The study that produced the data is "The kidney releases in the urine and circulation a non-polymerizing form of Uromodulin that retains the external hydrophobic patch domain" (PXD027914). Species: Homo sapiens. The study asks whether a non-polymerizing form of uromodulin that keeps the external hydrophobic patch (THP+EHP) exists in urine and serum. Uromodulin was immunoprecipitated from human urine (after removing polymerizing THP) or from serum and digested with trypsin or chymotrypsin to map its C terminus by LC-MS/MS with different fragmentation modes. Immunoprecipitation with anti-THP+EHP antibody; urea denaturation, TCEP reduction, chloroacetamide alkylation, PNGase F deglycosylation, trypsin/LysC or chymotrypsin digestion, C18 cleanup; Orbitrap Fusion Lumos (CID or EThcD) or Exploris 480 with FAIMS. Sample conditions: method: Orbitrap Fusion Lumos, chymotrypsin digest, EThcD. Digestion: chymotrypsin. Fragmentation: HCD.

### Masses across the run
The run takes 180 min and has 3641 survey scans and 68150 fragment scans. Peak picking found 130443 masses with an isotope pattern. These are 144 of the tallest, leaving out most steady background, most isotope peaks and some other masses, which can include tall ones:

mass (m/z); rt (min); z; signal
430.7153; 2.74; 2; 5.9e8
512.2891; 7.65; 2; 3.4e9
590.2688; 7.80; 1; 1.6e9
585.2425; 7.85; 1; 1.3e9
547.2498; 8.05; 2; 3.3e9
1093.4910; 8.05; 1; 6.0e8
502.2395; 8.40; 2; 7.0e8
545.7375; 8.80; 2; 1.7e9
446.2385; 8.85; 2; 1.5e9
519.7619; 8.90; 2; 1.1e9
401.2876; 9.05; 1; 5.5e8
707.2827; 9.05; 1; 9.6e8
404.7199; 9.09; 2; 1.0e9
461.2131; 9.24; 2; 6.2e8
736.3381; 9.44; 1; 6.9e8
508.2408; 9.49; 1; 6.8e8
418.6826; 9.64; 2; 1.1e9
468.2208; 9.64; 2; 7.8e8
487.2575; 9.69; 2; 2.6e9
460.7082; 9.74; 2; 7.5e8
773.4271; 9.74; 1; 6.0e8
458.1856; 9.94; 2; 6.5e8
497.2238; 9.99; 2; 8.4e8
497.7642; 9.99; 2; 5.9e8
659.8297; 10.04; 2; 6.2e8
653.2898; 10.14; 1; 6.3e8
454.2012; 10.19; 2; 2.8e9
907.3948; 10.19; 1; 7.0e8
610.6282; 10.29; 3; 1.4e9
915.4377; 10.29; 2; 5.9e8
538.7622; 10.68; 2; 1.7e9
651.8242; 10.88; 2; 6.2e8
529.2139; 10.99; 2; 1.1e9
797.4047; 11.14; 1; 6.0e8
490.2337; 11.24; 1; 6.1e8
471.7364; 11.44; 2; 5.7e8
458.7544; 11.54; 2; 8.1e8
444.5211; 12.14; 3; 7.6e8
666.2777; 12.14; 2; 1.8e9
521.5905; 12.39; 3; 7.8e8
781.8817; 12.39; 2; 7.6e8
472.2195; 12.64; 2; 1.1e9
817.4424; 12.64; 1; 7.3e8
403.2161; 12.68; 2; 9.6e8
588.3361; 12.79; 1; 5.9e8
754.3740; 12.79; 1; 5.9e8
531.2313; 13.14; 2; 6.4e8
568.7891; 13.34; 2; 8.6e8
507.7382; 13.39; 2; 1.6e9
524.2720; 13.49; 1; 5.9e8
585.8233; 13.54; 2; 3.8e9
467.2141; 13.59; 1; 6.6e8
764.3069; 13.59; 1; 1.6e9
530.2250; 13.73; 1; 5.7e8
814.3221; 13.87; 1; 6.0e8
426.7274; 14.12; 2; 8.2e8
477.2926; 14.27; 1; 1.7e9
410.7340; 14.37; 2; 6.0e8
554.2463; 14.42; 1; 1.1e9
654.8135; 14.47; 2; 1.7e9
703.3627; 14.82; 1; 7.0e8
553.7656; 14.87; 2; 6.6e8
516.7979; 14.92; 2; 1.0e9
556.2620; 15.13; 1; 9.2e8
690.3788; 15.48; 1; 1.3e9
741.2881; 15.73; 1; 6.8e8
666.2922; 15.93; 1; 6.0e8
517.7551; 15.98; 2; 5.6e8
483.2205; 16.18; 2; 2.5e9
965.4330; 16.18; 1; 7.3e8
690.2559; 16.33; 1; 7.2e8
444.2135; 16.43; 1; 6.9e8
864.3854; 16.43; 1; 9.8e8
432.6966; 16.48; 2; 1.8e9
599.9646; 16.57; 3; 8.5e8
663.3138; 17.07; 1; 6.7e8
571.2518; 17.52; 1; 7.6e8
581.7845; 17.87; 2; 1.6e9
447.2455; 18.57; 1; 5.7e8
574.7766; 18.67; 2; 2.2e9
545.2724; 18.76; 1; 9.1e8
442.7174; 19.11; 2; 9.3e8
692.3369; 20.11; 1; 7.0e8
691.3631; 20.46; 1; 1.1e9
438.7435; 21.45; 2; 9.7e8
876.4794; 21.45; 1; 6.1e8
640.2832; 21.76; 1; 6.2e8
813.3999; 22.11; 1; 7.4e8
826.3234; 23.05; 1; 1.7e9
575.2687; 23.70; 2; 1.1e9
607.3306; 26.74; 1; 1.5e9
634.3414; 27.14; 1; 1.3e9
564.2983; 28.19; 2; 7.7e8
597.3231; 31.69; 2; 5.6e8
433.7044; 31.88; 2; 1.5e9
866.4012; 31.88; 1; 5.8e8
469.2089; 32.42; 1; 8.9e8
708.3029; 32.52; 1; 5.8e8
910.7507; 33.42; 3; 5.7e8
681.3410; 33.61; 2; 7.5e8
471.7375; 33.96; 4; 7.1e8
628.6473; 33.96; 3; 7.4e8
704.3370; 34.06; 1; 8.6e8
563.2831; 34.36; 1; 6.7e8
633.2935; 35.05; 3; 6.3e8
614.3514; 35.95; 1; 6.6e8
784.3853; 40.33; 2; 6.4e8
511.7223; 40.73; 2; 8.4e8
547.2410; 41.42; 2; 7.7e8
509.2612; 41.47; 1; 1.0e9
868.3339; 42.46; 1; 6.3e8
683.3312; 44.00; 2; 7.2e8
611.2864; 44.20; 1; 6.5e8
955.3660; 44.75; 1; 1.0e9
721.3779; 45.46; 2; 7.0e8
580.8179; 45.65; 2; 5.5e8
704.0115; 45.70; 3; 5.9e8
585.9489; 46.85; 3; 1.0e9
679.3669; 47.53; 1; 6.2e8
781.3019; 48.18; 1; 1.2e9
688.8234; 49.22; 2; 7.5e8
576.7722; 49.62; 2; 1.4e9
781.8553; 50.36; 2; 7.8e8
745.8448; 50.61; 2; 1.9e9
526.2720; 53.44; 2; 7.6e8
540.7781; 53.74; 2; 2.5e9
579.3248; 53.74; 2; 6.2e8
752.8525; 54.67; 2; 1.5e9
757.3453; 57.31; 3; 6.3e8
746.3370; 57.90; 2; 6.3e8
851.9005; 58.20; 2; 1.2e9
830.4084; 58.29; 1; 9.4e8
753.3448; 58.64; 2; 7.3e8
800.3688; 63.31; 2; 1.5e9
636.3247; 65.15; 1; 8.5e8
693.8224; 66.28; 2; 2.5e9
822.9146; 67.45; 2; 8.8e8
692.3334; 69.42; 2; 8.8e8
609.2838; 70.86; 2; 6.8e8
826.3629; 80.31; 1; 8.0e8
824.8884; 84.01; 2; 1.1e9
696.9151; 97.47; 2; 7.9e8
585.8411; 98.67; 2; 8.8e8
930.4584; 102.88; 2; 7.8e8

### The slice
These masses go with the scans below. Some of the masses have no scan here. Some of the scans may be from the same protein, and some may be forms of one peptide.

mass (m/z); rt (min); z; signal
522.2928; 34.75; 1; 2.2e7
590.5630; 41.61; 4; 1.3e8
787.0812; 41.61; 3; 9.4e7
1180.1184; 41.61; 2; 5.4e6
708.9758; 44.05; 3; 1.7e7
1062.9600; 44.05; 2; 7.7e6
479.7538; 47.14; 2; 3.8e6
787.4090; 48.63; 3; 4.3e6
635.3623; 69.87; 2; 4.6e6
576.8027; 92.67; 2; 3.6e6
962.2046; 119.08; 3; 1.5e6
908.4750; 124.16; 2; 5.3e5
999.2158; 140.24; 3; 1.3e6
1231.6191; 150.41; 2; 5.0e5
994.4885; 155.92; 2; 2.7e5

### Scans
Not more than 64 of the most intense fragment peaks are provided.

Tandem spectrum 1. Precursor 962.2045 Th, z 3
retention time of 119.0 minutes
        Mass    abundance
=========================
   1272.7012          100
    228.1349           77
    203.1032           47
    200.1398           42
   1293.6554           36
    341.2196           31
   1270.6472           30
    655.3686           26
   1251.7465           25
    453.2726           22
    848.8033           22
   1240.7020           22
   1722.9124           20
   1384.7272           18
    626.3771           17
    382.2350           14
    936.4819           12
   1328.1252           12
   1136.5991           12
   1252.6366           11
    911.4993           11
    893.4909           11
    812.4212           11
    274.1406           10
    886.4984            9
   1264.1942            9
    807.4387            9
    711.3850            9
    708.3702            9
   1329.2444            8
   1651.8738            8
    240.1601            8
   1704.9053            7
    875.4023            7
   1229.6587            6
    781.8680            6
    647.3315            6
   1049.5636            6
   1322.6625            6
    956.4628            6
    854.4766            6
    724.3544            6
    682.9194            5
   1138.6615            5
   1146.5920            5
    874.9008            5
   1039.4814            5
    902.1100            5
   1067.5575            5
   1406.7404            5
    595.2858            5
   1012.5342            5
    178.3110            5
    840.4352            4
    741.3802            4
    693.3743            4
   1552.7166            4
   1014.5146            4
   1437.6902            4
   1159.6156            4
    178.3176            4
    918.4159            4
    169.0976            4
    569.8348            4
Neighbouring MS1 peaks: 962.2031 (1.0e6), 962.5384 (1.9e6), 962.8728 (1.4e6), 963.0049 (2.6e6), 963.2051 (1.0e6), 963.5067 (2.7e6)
Candidates:
#1 NIIPASTGAAKAVGKVIPELNGKLTGM[Oxidation]AF (confidence 60%)
Protein: Glyceraldehyde-3-phosphate dehydrogenase (GAPDH, P04406), if the peptide is right
Peak identities: 840.4352 (y8); 1067.5575 (y10 +LN); 1293.6554 (y12 +PE); 647.3315 (y12 2+); 1406.7404 (y13 +I); 1272.7012 (y26 2+); 848.8033 (y26 3+); 1329.2444 (y27 2+ +I); 228.1349 (b2 +NI); 341.2196 (b3 +I); 1229.6587 (y12-CH4SO); 886.4984 (y17-H2O 2+); 1240.7020 (y26-CH4SO 2+); 1264.1942 (y26-NH3 2+); 807.4387 (b9-H2O); 200.1398 (a2); 169.0976 (PA internal); 453.2726 (IPEL internal)

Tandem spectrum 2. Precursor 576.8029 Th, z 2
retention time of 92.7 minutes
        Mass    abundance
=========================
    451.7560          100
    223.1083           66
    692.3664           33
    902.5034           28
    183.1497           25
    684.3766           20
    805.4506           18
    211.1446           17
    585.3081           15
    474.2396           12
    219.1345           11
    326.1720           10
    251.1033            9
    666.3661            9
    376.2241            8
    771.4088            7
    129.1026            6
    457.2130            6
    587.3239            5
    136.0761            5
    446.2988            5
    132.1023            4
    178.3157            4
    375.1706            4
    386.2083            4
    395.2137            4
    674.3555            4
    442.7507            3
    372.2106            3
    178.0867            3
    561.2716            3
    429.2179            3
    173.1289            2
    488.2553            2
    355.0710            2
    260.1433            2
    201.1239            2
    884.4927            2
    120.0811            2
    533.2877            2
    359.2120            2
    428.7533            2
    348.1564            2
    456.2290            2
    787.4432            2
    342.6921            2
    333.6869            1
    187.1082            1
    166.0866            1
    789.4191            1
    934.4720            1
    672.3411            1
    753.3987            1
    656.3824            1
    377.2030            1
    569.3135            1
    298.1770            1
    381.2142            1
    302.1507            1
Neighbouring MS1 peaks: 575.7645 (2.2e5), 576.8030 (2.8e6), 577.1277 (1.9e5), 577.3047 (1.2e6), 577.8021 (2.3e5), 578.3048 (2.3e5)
Candidates: unknown

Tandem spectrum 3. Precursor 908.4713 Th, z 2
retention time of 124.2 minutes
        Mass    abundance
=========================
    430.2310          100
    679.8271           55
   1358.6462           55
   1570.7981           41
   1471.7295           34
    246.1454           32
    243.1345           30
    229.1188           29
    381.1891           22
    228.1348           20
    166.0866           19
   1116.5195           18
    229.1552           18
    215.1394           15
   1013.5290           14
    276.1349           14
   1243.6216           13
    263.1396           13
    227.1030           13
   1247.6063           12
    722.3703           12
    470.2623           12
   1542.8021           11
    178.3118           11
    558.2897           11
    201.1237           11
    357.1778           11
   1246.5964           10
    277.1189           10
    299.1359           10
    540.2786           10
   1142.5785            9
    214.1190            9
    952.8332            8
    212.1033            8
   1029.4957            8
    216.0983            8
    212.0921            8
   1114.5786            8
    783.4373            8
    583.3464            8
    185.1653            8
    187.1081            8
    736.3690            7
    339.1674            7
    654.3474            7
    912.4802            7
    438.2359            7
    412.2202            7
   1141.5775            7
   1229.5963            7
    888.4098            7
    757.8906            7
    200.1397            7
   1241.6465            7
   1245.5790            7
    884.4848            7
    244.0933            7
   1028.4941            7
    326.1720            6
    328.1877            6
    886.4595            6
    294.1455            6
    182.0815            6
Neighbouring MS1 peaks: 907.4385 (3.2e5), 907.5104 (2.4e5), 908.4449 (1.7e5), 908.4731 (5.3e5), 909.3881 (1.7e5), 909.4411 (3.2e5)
Candidates:
#1 IELDGDRLTTEDLVNL (confidence 99%)
Protein: Histidine ammonia-lyase (HAL, P42357)
Peak identities: 246.1454 (y2 +NL); 243.1345 (b2 +IE); 912.4802 (b8); 1013.5290 (b9 +T); 1114.5786 (b10 +T); 1243.6216 (b11 +E); 1358.6462 (b12 +D); 679.8271 (b12 2+); 1471.7295 (b13 +L); 736.3690 (b13 2+); 1570.7981 (b14 +V); 228.1348 (y2-H2O); 229.1188 (y2-NH3); 328.1877 (y3-NH3); 886.4595 (y8-H2O); 215.1394 (a2); 884.4848 (a8); 1542.8021 (a14)

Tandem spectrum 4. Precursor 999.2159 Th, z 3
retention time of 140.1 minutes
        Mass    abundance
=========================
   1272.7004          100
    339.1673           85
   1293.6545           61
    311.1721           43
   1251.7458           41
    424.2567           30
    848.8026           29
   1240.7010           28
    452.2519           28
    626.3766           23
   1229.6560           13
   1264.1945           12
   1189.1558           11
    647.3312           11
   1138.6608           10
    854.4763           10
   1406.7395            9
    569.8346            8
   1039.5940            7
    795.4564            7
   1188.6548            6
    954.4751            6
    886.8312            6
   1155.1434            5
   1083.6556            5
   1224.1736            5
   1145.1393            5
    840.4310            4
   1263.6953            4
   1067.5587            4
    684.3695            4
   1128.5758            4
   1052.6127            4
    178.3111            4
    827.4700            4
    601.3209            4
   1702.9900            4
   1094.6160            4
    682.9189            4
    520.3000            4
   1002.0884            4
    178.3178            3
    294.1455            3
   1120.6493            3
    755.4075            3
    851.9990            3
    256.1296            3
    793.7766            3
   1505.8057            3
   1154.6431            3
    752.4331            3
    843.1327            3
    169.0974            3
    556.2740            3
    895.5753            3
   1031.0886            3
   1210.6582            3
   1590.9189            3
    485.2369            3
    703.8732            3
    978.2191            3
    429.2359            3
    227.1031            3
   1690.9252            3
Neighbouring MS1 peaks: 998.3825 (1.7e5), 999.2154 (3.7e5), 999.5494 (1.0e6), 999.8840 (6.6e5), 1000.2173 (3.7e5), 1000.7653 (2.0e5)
Candidates:
#1 [Gln->pyro-Glu]-QNIIPASTGAAKAVGKVIPELNGKLTGM[Oxidation]AF (confidence 90%)
Protein: Glyceraldehyde-3-phosphate dehydrogenase (GAPDH, P04406)
Peak identities: 840.4310 (y8); 954.4751 (y9 +N); 1067.5587 (y10 +L); 1293.6545 (y12 +PE); 647.3312 (y12 2+); 1406.7395 (y13 +I); 703.8732 (y13 2+); 1505.8057 (y14 +V); 1690.9252 (y16 +GK); 1094.6160 (y22 2+); 1145.1393 (y23 2+ +T); 1188.6548 (y24 2+ +S); 1224.1736 (y25 2+ +A); 1272.7004 (y26 2+ +P); 339.1673 (b3 +[Gln->pyro-Glu]-QNI); 452.2519 (b4 +I); 795.4564 (b17 2+); 1702.9900 (b18 +I); 851.9990 (b18 2+); 1229.6560 (y12-CH4SO); 1240.7010 (y26-CH4SO 2+); 1263.6953 (y26-H2O 2+); 1264.1945 (y26-NH3 2+); 311.1721 (a3); 424.2567 (a4); 169.0974 (PA internal); 227.1031 (PE internal); 256.1296 (PAS internal); 485.2369 (PASTGA internal); 1189.1558 (y24 2+ M+1)

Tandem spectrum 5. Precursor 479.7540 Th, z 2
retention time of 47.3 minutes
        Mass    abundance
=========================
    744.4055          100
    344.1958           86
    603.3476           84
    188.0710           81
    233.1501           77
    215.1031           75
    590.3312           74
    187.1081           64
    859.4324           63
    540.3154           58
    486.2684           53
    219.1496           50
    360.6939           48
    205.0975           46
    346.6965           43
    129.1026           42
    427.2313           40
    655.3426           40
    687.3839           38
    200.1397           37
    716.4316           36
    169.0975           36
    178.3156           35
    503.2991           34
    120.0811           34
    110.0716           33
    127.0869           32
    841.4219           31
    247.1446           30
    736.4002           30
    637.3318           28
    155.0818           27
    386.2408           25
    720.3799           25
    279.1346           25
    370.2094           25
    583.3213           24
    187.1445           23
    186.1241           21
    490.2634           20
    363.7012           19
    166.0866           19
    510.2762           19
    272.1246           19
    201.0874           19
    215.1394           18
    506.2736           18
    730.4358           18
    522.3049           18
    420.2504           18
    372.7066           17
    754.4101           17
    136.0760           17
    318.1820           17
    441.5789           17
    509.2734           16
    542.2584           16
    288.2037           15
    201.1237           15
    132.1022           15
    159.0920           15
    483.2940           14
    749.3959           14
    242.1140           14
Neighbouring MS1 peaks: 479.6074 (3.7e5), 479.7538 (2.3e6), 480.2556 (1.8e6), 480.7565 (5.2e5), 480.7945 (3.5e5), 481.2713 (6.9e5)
Candidates:
#1 VDGPSGKLW (confidence 99%)
Protein: Glyceraldehyde-3-phosphate dehydrogenase (GAPDH, P04406)
Peak identities: 205.0975 (y1 +W); 318.1820 (y2 +L); 503.2991 (y4 +GK); 590.3312 (y5 +S); 687.3839 (y6 +P); 344.1958 (y6 2+); 744.4055 (y7 +G); 372.7066 (y7 2+); 859.4324 (y8 +D); 215.1031 (b2 +VD); 272.1246 (b3 +G); 754.4101 (b8); 486.2684 (y4-NH3); 363.7012 (y7-H2O 2+); 841.4219 (y8-H2O); 736.4002 (b8-H2O); 187.1081 (a2); 242.1140 (GPS internal); 370.2094 (PSGK internal); 386.2408 (SGKL internal); 483.2940 (PSGKL internal); 159.0920 (immonium W)

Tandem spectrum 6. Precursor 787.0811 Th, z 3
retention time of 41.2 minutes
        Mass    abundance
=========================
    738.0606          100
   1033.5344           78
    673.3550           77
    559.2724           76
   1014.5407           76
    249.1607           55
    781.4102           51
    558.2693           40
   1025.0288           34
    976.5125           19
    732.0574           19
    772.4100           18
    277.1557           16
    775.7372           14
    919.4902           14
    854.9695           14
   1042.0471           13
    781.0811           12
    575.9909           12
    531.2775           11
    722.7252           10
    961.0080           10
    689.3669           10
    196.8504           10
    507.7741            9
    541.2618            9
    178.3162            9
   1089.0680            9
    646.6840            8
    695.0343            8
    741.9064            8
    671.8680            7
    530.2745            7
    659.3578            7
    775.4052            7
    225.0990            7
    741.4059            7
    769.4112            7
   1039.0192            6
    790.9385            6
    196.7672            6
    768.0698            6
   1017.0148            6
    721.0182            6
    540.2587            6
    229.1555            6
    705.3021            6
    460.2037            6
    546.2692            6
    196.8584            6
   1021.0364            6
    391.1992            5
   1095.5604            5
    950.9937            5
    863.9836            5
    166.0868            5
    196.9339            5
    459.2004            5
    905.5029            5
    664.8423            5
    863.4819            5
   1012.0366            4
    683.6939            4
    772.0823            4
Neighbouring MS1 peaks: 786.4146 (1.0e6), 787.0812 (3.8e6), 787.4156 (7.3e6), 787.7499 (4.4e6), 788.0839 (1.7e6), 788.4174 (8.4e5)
Candidates:
#1 YINNEQVRTARPPLREQQF (confidence 90%)
Peak identities: 166.0868 (y1 +F); 1014.5407 (y8); 507.7741 (y8 2+); 671.8680 (y11 2+ +TAR); 863.4819 (y14 2+ +QVR); 1042.0471 (y17 2+ +NNE); 695.0343 (y17 3+); 277.1557 (b2 +YI); 391.1992 (b3 +N); 673.3550 (b11 2+); 741.4059 (y12-NH3 2+); 790.9385 (y13-NH3 2+); 854.9695 (y14-NH3 2+); 919.4902 (y15-NH3 2+); 976.5125 (y16-NH3 2+); 664.8423 (b11-NH3 2+); 961.0080 (b16-NH3 2+); 1089.0680 (b18-NH3 2+); 249.1607 (a2); 781.0811 (prec-H2O 3+); 781.4102 (prec-NH3 3+); 741.9064 (y12-NH3 2+ M+1); 863.9836 (y14 2+ M+1)

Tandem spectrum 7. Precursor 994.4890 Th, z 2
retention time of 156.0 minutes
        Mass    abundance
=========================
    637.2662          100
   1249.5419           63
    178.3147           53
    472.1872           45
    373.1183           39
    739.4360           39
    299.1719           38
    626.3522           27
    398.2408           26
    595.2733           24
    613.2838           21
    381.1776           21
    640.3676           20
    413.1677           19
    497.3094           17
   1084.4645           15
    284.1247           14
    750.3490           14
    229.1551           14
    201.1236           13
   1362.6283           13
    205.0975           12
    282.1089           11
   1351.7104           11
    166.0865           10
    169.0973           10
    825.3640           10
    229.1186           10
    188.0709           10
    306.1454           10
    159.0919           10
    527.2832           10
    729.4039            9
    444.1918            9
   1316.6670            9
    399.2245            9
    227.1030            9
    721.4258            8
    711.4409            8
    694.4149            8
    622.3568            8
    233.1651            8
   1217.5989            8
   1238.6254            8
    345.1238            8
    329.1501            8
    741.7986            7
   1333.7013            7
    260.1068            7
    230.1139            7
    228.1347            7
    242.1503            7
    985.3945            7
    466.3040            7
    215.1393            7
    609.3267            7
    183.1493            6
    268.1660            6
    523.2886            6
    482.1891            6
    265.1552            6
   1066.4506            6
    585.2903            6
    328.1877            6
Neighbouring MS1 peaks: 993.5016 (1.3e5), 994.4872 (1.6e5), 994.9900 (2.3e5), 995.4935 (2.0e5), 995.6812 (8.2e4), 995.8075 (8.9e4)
Candidates:
#1 GLQVVELPADESLPDC[Carbamidomethyl]VF (confidence 99%)
Protein: N(G),N(G)-dimethylarginine dimethylaminohydrolase 1 (DDAH1, O94760)
Peak identities: 166.0865 (y1 +F); 265.1552 (y2 +V); 637.2662 (y5 +PDC[Carbamidomethyl]); 750.3490 (y6 +L); 1249.5419 (y11); 1362.6283 (y12 +L); 299.1719 (b3 +GLQ); 398.2408 (b4 +V); 497.3094 (b5 +V); 626.3522 (b6 +E); 739.4360 (b7 +L); 1238.6254 (b12); 1351.7104 (b13 +L); 609.3267 (b6-NH3); 721.4258 (b7-H2O); 1333.7013 (b13-H2O); 711.4409 (a7); 169.0973 (PA internal); 201.1236 (SL internal); 228.1347 (QV internal); 229.1186 (VE internal); 242.1503 (LQ internal); 260.1068 (C[Carbamidomethyl]V internal); 284.1247 (PAD internal); 328.1877 (VVE internal); 373.1183 (PDC[Carbamidomethyl] internal); 413.1677 (PADE internal); 472.1872 (PDC[Carbamidomethyl]V internal); 613.2838 (PADESL internal)

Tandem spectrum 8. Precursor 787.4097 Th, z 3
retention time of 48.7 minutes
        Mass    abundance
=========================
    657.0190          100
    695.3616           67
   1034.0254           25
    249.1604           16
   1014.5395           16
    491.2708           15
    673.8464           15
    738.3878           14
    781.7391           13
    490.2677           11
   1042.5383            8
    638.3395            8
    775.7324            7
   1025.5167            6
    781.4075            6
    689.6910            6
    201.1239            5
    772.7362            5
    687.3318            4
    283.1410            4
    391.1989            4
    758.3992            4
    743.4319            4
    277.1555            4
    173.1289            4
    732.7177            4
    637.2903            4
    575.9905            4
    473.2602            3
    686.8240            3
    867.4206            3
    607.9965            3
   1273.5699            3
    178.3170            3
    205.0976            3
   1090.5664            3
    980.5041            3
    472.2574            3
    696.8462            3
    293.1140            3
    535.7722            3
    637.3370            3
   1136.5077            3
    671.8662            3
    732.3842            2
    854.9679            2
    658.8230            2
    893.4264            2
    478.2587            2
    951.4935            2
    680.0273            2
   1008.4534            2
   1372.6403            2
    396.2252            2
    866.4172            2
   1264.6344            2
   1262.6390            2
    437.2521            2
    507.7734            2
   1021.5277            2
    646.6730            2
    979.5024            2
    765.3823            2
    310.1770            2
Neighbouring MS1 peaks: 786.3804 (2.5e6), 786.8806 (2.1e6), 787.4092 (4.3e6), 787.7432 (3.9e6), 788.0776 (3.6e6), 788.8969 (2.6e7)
Compared with scan 6, this peptide measures about 0.99 Da heavier. Shared peaks include scan 6's b2, b3, y8, y8 2+ and y11 2+. Moved by the same mass, divided by the ion's charge: that scan's b11 2+ to 673.8464, y17 2+ to 1042.5383, y17 3+ to 695.3616.
Candidates:
#1 YINN[Deamidated]EQVRTARPPLREQQF (confidence 65%)
#2 YINNEQ[Deamidated]VRTARPPLREQQF (confidence 10%)
#3 YIN[Deamidated]NEQVRTARPPLREQQF (confidence 5%)
The site of the modification is ambiguous.
Peak identities, taking the likeliest candidate: 1014.5395 (y8); 507.7734 (y8 2+); 671.8662 (y11 2+ +TAR); 1042.5383 (y17 2+); 695.3616 (y17 3+); 277.1555 (b2 +YI); 391.1989 (b3 +N); 673.8464 (b11 2+); 854.9679 (y14-NH3 2+); 1090.5664 (y18-NH3 2+); 249.1604 (a2); 781.4075 (prec-H2O 3+); 781.7391 (prec-NH3 3+)

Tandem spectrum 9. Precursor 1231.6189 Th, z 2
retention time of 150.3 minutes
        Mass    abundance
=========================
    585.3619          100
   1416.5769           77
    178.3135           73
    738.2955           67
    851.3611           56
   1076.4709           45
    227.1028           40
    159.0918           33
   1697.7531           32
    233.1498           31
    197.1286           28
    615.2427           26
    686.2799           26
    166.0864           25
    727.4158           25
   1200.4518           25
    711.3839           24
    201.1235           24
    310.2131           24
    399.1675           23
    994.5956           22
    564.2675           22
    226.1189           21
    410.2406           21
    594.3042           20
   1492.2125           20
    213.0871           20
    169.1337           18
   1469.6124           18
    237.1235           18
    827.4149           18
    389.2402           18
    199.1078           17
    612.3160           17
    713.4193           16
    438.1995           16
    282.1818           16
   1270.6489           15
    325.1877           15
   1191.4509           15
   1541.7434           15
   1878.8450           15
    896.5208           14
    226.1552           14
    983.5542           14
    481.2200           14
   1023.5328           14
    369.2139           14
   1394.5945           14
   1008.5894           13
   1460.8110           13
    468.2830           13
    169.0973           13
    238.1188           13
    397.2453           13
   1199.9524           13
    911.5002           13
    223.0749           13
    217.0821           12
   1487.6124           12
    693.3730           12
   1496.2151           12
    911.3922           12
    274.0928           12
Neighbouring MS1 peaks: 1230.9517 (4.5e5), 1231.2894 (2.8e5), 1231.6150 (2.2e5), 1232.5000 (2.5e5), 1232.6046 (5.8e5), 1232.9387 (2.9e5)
Candidates: unassigned

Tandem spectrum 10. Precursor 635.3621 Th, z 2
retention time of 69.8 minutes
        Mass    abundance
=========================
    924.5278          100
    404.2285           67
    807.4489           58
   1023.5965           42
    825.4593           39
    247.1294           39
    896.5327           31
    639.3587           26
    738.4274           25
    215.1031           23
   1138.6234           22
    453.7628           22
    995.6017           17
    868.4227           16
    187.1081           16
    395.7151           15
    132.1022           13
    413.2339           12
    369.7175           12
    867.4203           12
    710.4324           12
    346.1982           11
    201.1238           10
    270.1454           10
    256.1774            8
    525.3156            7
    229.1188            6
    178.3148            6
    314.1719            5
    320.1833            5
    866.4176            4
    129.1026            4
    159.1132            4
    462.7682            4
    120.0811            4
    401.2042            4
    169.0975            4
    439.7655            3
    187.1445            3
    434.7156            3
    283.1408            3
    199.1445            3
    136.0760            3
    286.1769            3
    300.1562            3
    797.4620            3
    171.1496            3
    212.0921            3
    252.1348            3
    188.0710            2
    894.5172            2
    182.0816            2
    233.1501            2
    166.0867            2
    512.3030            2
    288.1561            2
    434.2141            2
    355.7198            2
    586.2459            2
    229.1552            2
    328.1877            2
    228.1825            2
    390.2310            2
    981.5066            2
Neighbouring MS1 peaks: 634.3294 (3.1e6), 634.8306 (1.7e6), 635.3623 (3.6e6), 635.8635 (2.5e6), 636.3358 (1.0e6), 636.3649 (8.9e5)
Candidates:
#1 RVPTANVSVVDL (confidence 99%)
Protein: Glyceraldehyde-3-phosphate dehydrogenase (GAPDH, P04406)
Peak identities: 132.1022 (y1 +L); 247.1294 (y2 +D); 346.1982 (y3 +V); 256.1774 (b2 +RV); 525.3156 (b5 +PTA); 639.3587 (b6 +N); 320.1833 (b6 2+); 738.4274 (b7 +V); 369.7175 (b7 2+); 825.4593 (b8 +S); 413.2339 (b8 2+); 924.5278 (b9 +V); 462.7682 (b9 2+); 1023.5965 (b10 +V); 512.3030 (b10 2+); 1138.6234 (b11 +D); 229.1188 (y2-H2O); 328.1877 (y3-H2O); 807.4489 (b8-H2O); 404.2285 (b8-H2O 2+); 453.7628 (b9-H2O 2+); 228.1825 (a2); 710.4324 (a7); 797.4620 (a8); 896.5327 (a9); 995.6017 (a10); 159.1132 (VS-CO internal); 169.0975 (VS-H2O internal); 171.1496 (VV-CO internal); 187.1081 (VS internal); 199.1445 (VV internal); 215.1031 (VD internal); 252.1348 (PTA-H2O internal); 270.1454 (PTA internal); 286.1769 (VSV internal); 314.1719 (VVD internal); 401.2042 (SVVD internal)

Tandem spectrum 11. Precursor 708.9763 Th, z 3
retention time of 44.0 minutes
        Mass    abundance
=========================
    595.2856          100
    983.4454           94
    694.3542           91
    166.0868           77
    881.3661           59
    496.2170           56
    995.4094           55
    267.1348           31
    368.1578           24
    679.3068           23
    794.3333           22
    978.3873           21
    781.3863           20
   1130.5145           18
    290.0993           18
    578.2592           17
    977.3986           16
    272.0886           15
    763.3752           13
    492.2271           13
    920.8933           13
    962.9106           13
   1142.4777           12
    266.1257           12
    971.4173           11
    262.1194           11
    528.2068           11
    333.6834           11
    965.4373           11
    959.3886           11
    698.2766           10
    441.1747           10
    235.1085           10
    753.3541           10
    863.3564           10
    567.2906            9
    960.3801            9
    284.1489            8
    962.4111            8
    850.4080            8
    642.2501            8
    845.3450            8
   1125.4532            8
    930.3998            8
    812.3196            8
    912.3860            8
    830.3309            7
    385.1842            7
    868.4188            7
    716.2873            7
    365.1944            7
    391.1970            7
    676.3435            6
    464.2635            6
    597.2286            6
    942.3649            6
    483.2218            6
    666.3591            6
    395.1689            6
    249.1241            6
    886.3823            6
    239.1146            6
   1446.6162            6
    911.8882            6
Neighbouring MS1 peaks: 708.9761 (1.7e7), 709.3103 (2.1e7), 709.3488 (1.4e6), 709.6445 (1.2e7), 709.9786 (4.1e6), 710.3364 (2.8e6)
Candidates:
#1 TEHQVVSSDFNSDTHSSTF (confidence 99%)
Protein: Glyceraldehyde-3-phosphate dehydrogenase (GAPDH, P04406)
Peak identities: 166.0868 (y1 +F); 267.1348 (y2 +T); 578.2592 (y5 +HSS); 679.3068 (y6 +T); 794.3333 (y7 +D); 881.3661 (y8 +S); 995.4094 (y9 +N); 1142.4777 (y10 +F); 716.2873 (y13 2+ +SSD); 368.1578 (b3 +TEH); 496.2170 (b4 +Q); 595.2856 (b5 +V); 694.3542 (b6 +V); 781.3863 (b7 +S); 391.1970 (b7 2+); 868.4188 (b8 +S); 983.4454 (b9 +D); 492.2271 (b9 2+); 1130.5145 (b10 +F); 1446.6162 (b13 +NSD); 886.3823 (b16 2+ +THS); 249.1241 (y2-H2O); 863.3564 (y8-H2O); 977.3986 (y9-H2O); 978.3873 (y9-NH3); 1125.4532 (y10-NH3); 676.3435 (b6-H2O); 763.3752 (b7-H2O); 850.4080 (b8-H2O); 965.4373 (b9-H2O); 483.2218 (b9-H2O 2+); 920.8933 (b17-H2O 2+); 971.4173 (b18-H2O 2+); 567.2906 (a5); 666.3591 (a6); 239.1146 (TH internal); 262.1194 (FN internal); 266.1257 (HQ internal); 272.0886 (SSD-H2O internal); 290.0993 (SSD internal); 365.1944 (HQV internal); 395.1689 (EHQ internal); 441.1747 (SDTH internal); 464.2635 (HQVV internal)

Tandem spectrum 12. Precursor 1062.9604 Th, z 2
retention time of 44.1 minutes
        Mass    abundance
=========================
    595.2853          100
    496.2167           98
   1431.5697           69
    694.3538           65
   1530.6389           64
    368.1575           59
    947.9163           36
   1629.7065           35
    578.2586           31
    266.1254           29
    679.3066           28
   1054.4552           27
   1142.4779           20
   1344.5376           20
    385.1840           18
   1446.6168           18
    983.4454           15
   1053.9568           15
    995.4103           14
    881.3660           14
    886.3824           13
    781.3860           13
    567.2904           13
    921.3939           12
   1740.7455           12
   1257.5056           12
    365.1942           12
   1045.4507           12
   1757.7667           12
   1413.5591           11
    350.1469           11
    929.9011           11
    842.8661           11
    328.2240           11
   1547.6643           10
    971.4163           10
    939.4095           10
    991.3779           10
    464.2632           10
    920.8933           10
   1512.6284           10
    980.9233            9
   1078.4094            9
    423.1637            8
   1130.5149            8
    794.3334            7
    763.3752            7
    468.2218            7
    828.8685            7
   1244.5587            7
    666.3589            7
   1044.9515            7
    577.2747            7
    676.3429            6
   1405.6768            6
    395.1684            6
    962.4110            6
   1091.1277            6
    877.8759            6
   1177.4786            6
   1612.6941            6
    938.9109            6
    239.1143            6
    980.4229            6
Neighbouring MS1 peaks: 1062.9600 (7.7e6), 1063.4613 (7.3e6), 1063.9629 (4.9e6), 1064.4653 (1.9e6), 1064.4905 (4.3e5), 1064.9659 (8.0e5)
The same neutral mass as scan 11, at another charge and at about the same time. Recurring here: scan 11's b13, b16 2+, y5, y6, y7, y8, y9 and y10.
Candidates:
#1 TEHQVVSSDFNSDTHSSTF (confidence 99%)
Protein: Glyceraldehyde-3-phosphate dehydrogenase (GAPDH, P04406)
Peak identities: 578.2586 (y5); 679.3066 (y6 +T); 794.3334 (y7 +D); 881.3660 (y8 +S); 995.4103 (y9 +N); 1142.4779 (y10 +F); 1257.5056 (y11 +D); 1344.5376 (y12 +S); 1431.5697 (y13 +S); 1530.6389 (y14 +V); 1629.7065 (y15 +V); 1757.7667 (y16 +Q); 947.9163 (y17 2+ +H); 368.1575 (b3 +TEH); 496.2167 (b4 +Q); 595.2853 (b5 +V); 694.3538 (b6 +V); 781.3860 (b7 +S); 983.4454 (b9 +SD); 1130.5149 (b10 +F); 1244.5587 (b11 +N); 1446.6168 (b13 +SD); 1547.6643 (b14 +T); 842.8661 (b15 2+ +H); 886.3824 (b16 2+ +S); 929.9011 (b17 2+ +S); 980.4229 (b18 2+ +T); 1413.5591 (y13-H2O); 1512.6284 (y14-H2O); 1612.6941 (y15-NH3); 1740.7455 (y16-NH3); 938.9109 (y17-H2O 2+); 939.4095 (y17-NH3 2+); 350.1469 (b3-H2O); 577.2747 (b5-H2O); 676.3429 (b6-H2O); 763.3752 (b7-H2O); 877.8759 (b16-NH3 2+); 920.8933 (b17-H2O 2+); 971.4163 (b18-H2O 2+); 468.2218 (a4); 567.2904 (a5); 666.3589 (a6); 1053.9568 (prec-H2O 2+); 1054.4552 (prec-NH3 2+); 239.1143 (TH internal); 266.1254 (HQ internal); 365.1942 (HQV internal); 395.1684 (EHQ internal); 464.2632 (HQVV internal); 921.3939 (b17-H2O 2+ M+1); 980.9233 (b18 2+ M+1)

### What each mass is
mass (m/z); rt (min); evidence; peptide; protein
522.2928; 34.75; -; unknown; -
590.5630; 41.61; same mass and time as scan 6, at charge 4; YINNEQVRTARPPLREQQF; -
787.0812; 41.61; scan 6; YINNEQVRTARPPLREQQF; -
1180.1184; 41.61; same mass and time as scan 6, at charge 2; YINNEQVRTARPPLREQQF; -
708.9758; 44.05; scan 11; TEHQVVSSDFNSDTHSSTF; GAPDH
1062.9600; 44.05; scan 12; TEHQVVSSDFNSDTHSSTF; GAPDH
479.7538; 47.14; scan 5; VDGPSGKLW; GAPDH
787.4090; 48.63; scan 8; YINN[Deamidated]EQVRTARPPLREQQF (site uncertain); -
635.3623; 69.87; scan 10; RVPTANVSVVDL; GAPDH
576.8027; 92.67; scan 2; unknown; -
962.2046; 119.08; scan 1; NIIPASTGAAKAVGKVIPELNGKLTGM[Oxidation]AF (uncertain); GAPDH, if the peptide is right
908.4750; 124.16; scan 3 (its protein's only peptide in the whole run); IELDGDRLTTEDLVNL; HAL (rests on one peptide)
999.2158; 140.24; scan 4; [Gln->pyro-Glu]-QNIIPASTGAAKAVGKVIPELNGKLTGM[Oxidation]AF; GAPDH
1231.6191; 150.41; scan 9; unknown; -
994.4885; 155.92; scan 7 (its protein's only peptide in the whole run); GLQVVELPADESLPDC[Carbamidomethyl]VF; DDAH1 (rests on one peptide)

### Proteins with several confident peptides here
- Scans 4, 5, 10, 11 and 12: 4 peptides of Glyceraldehyde-3-phosphate dehydrogenase (GAPDH, P04406). These scans cover residues 188-196, 204-245 and 277-295 of its 335 residues. Scan 1 may belong here too.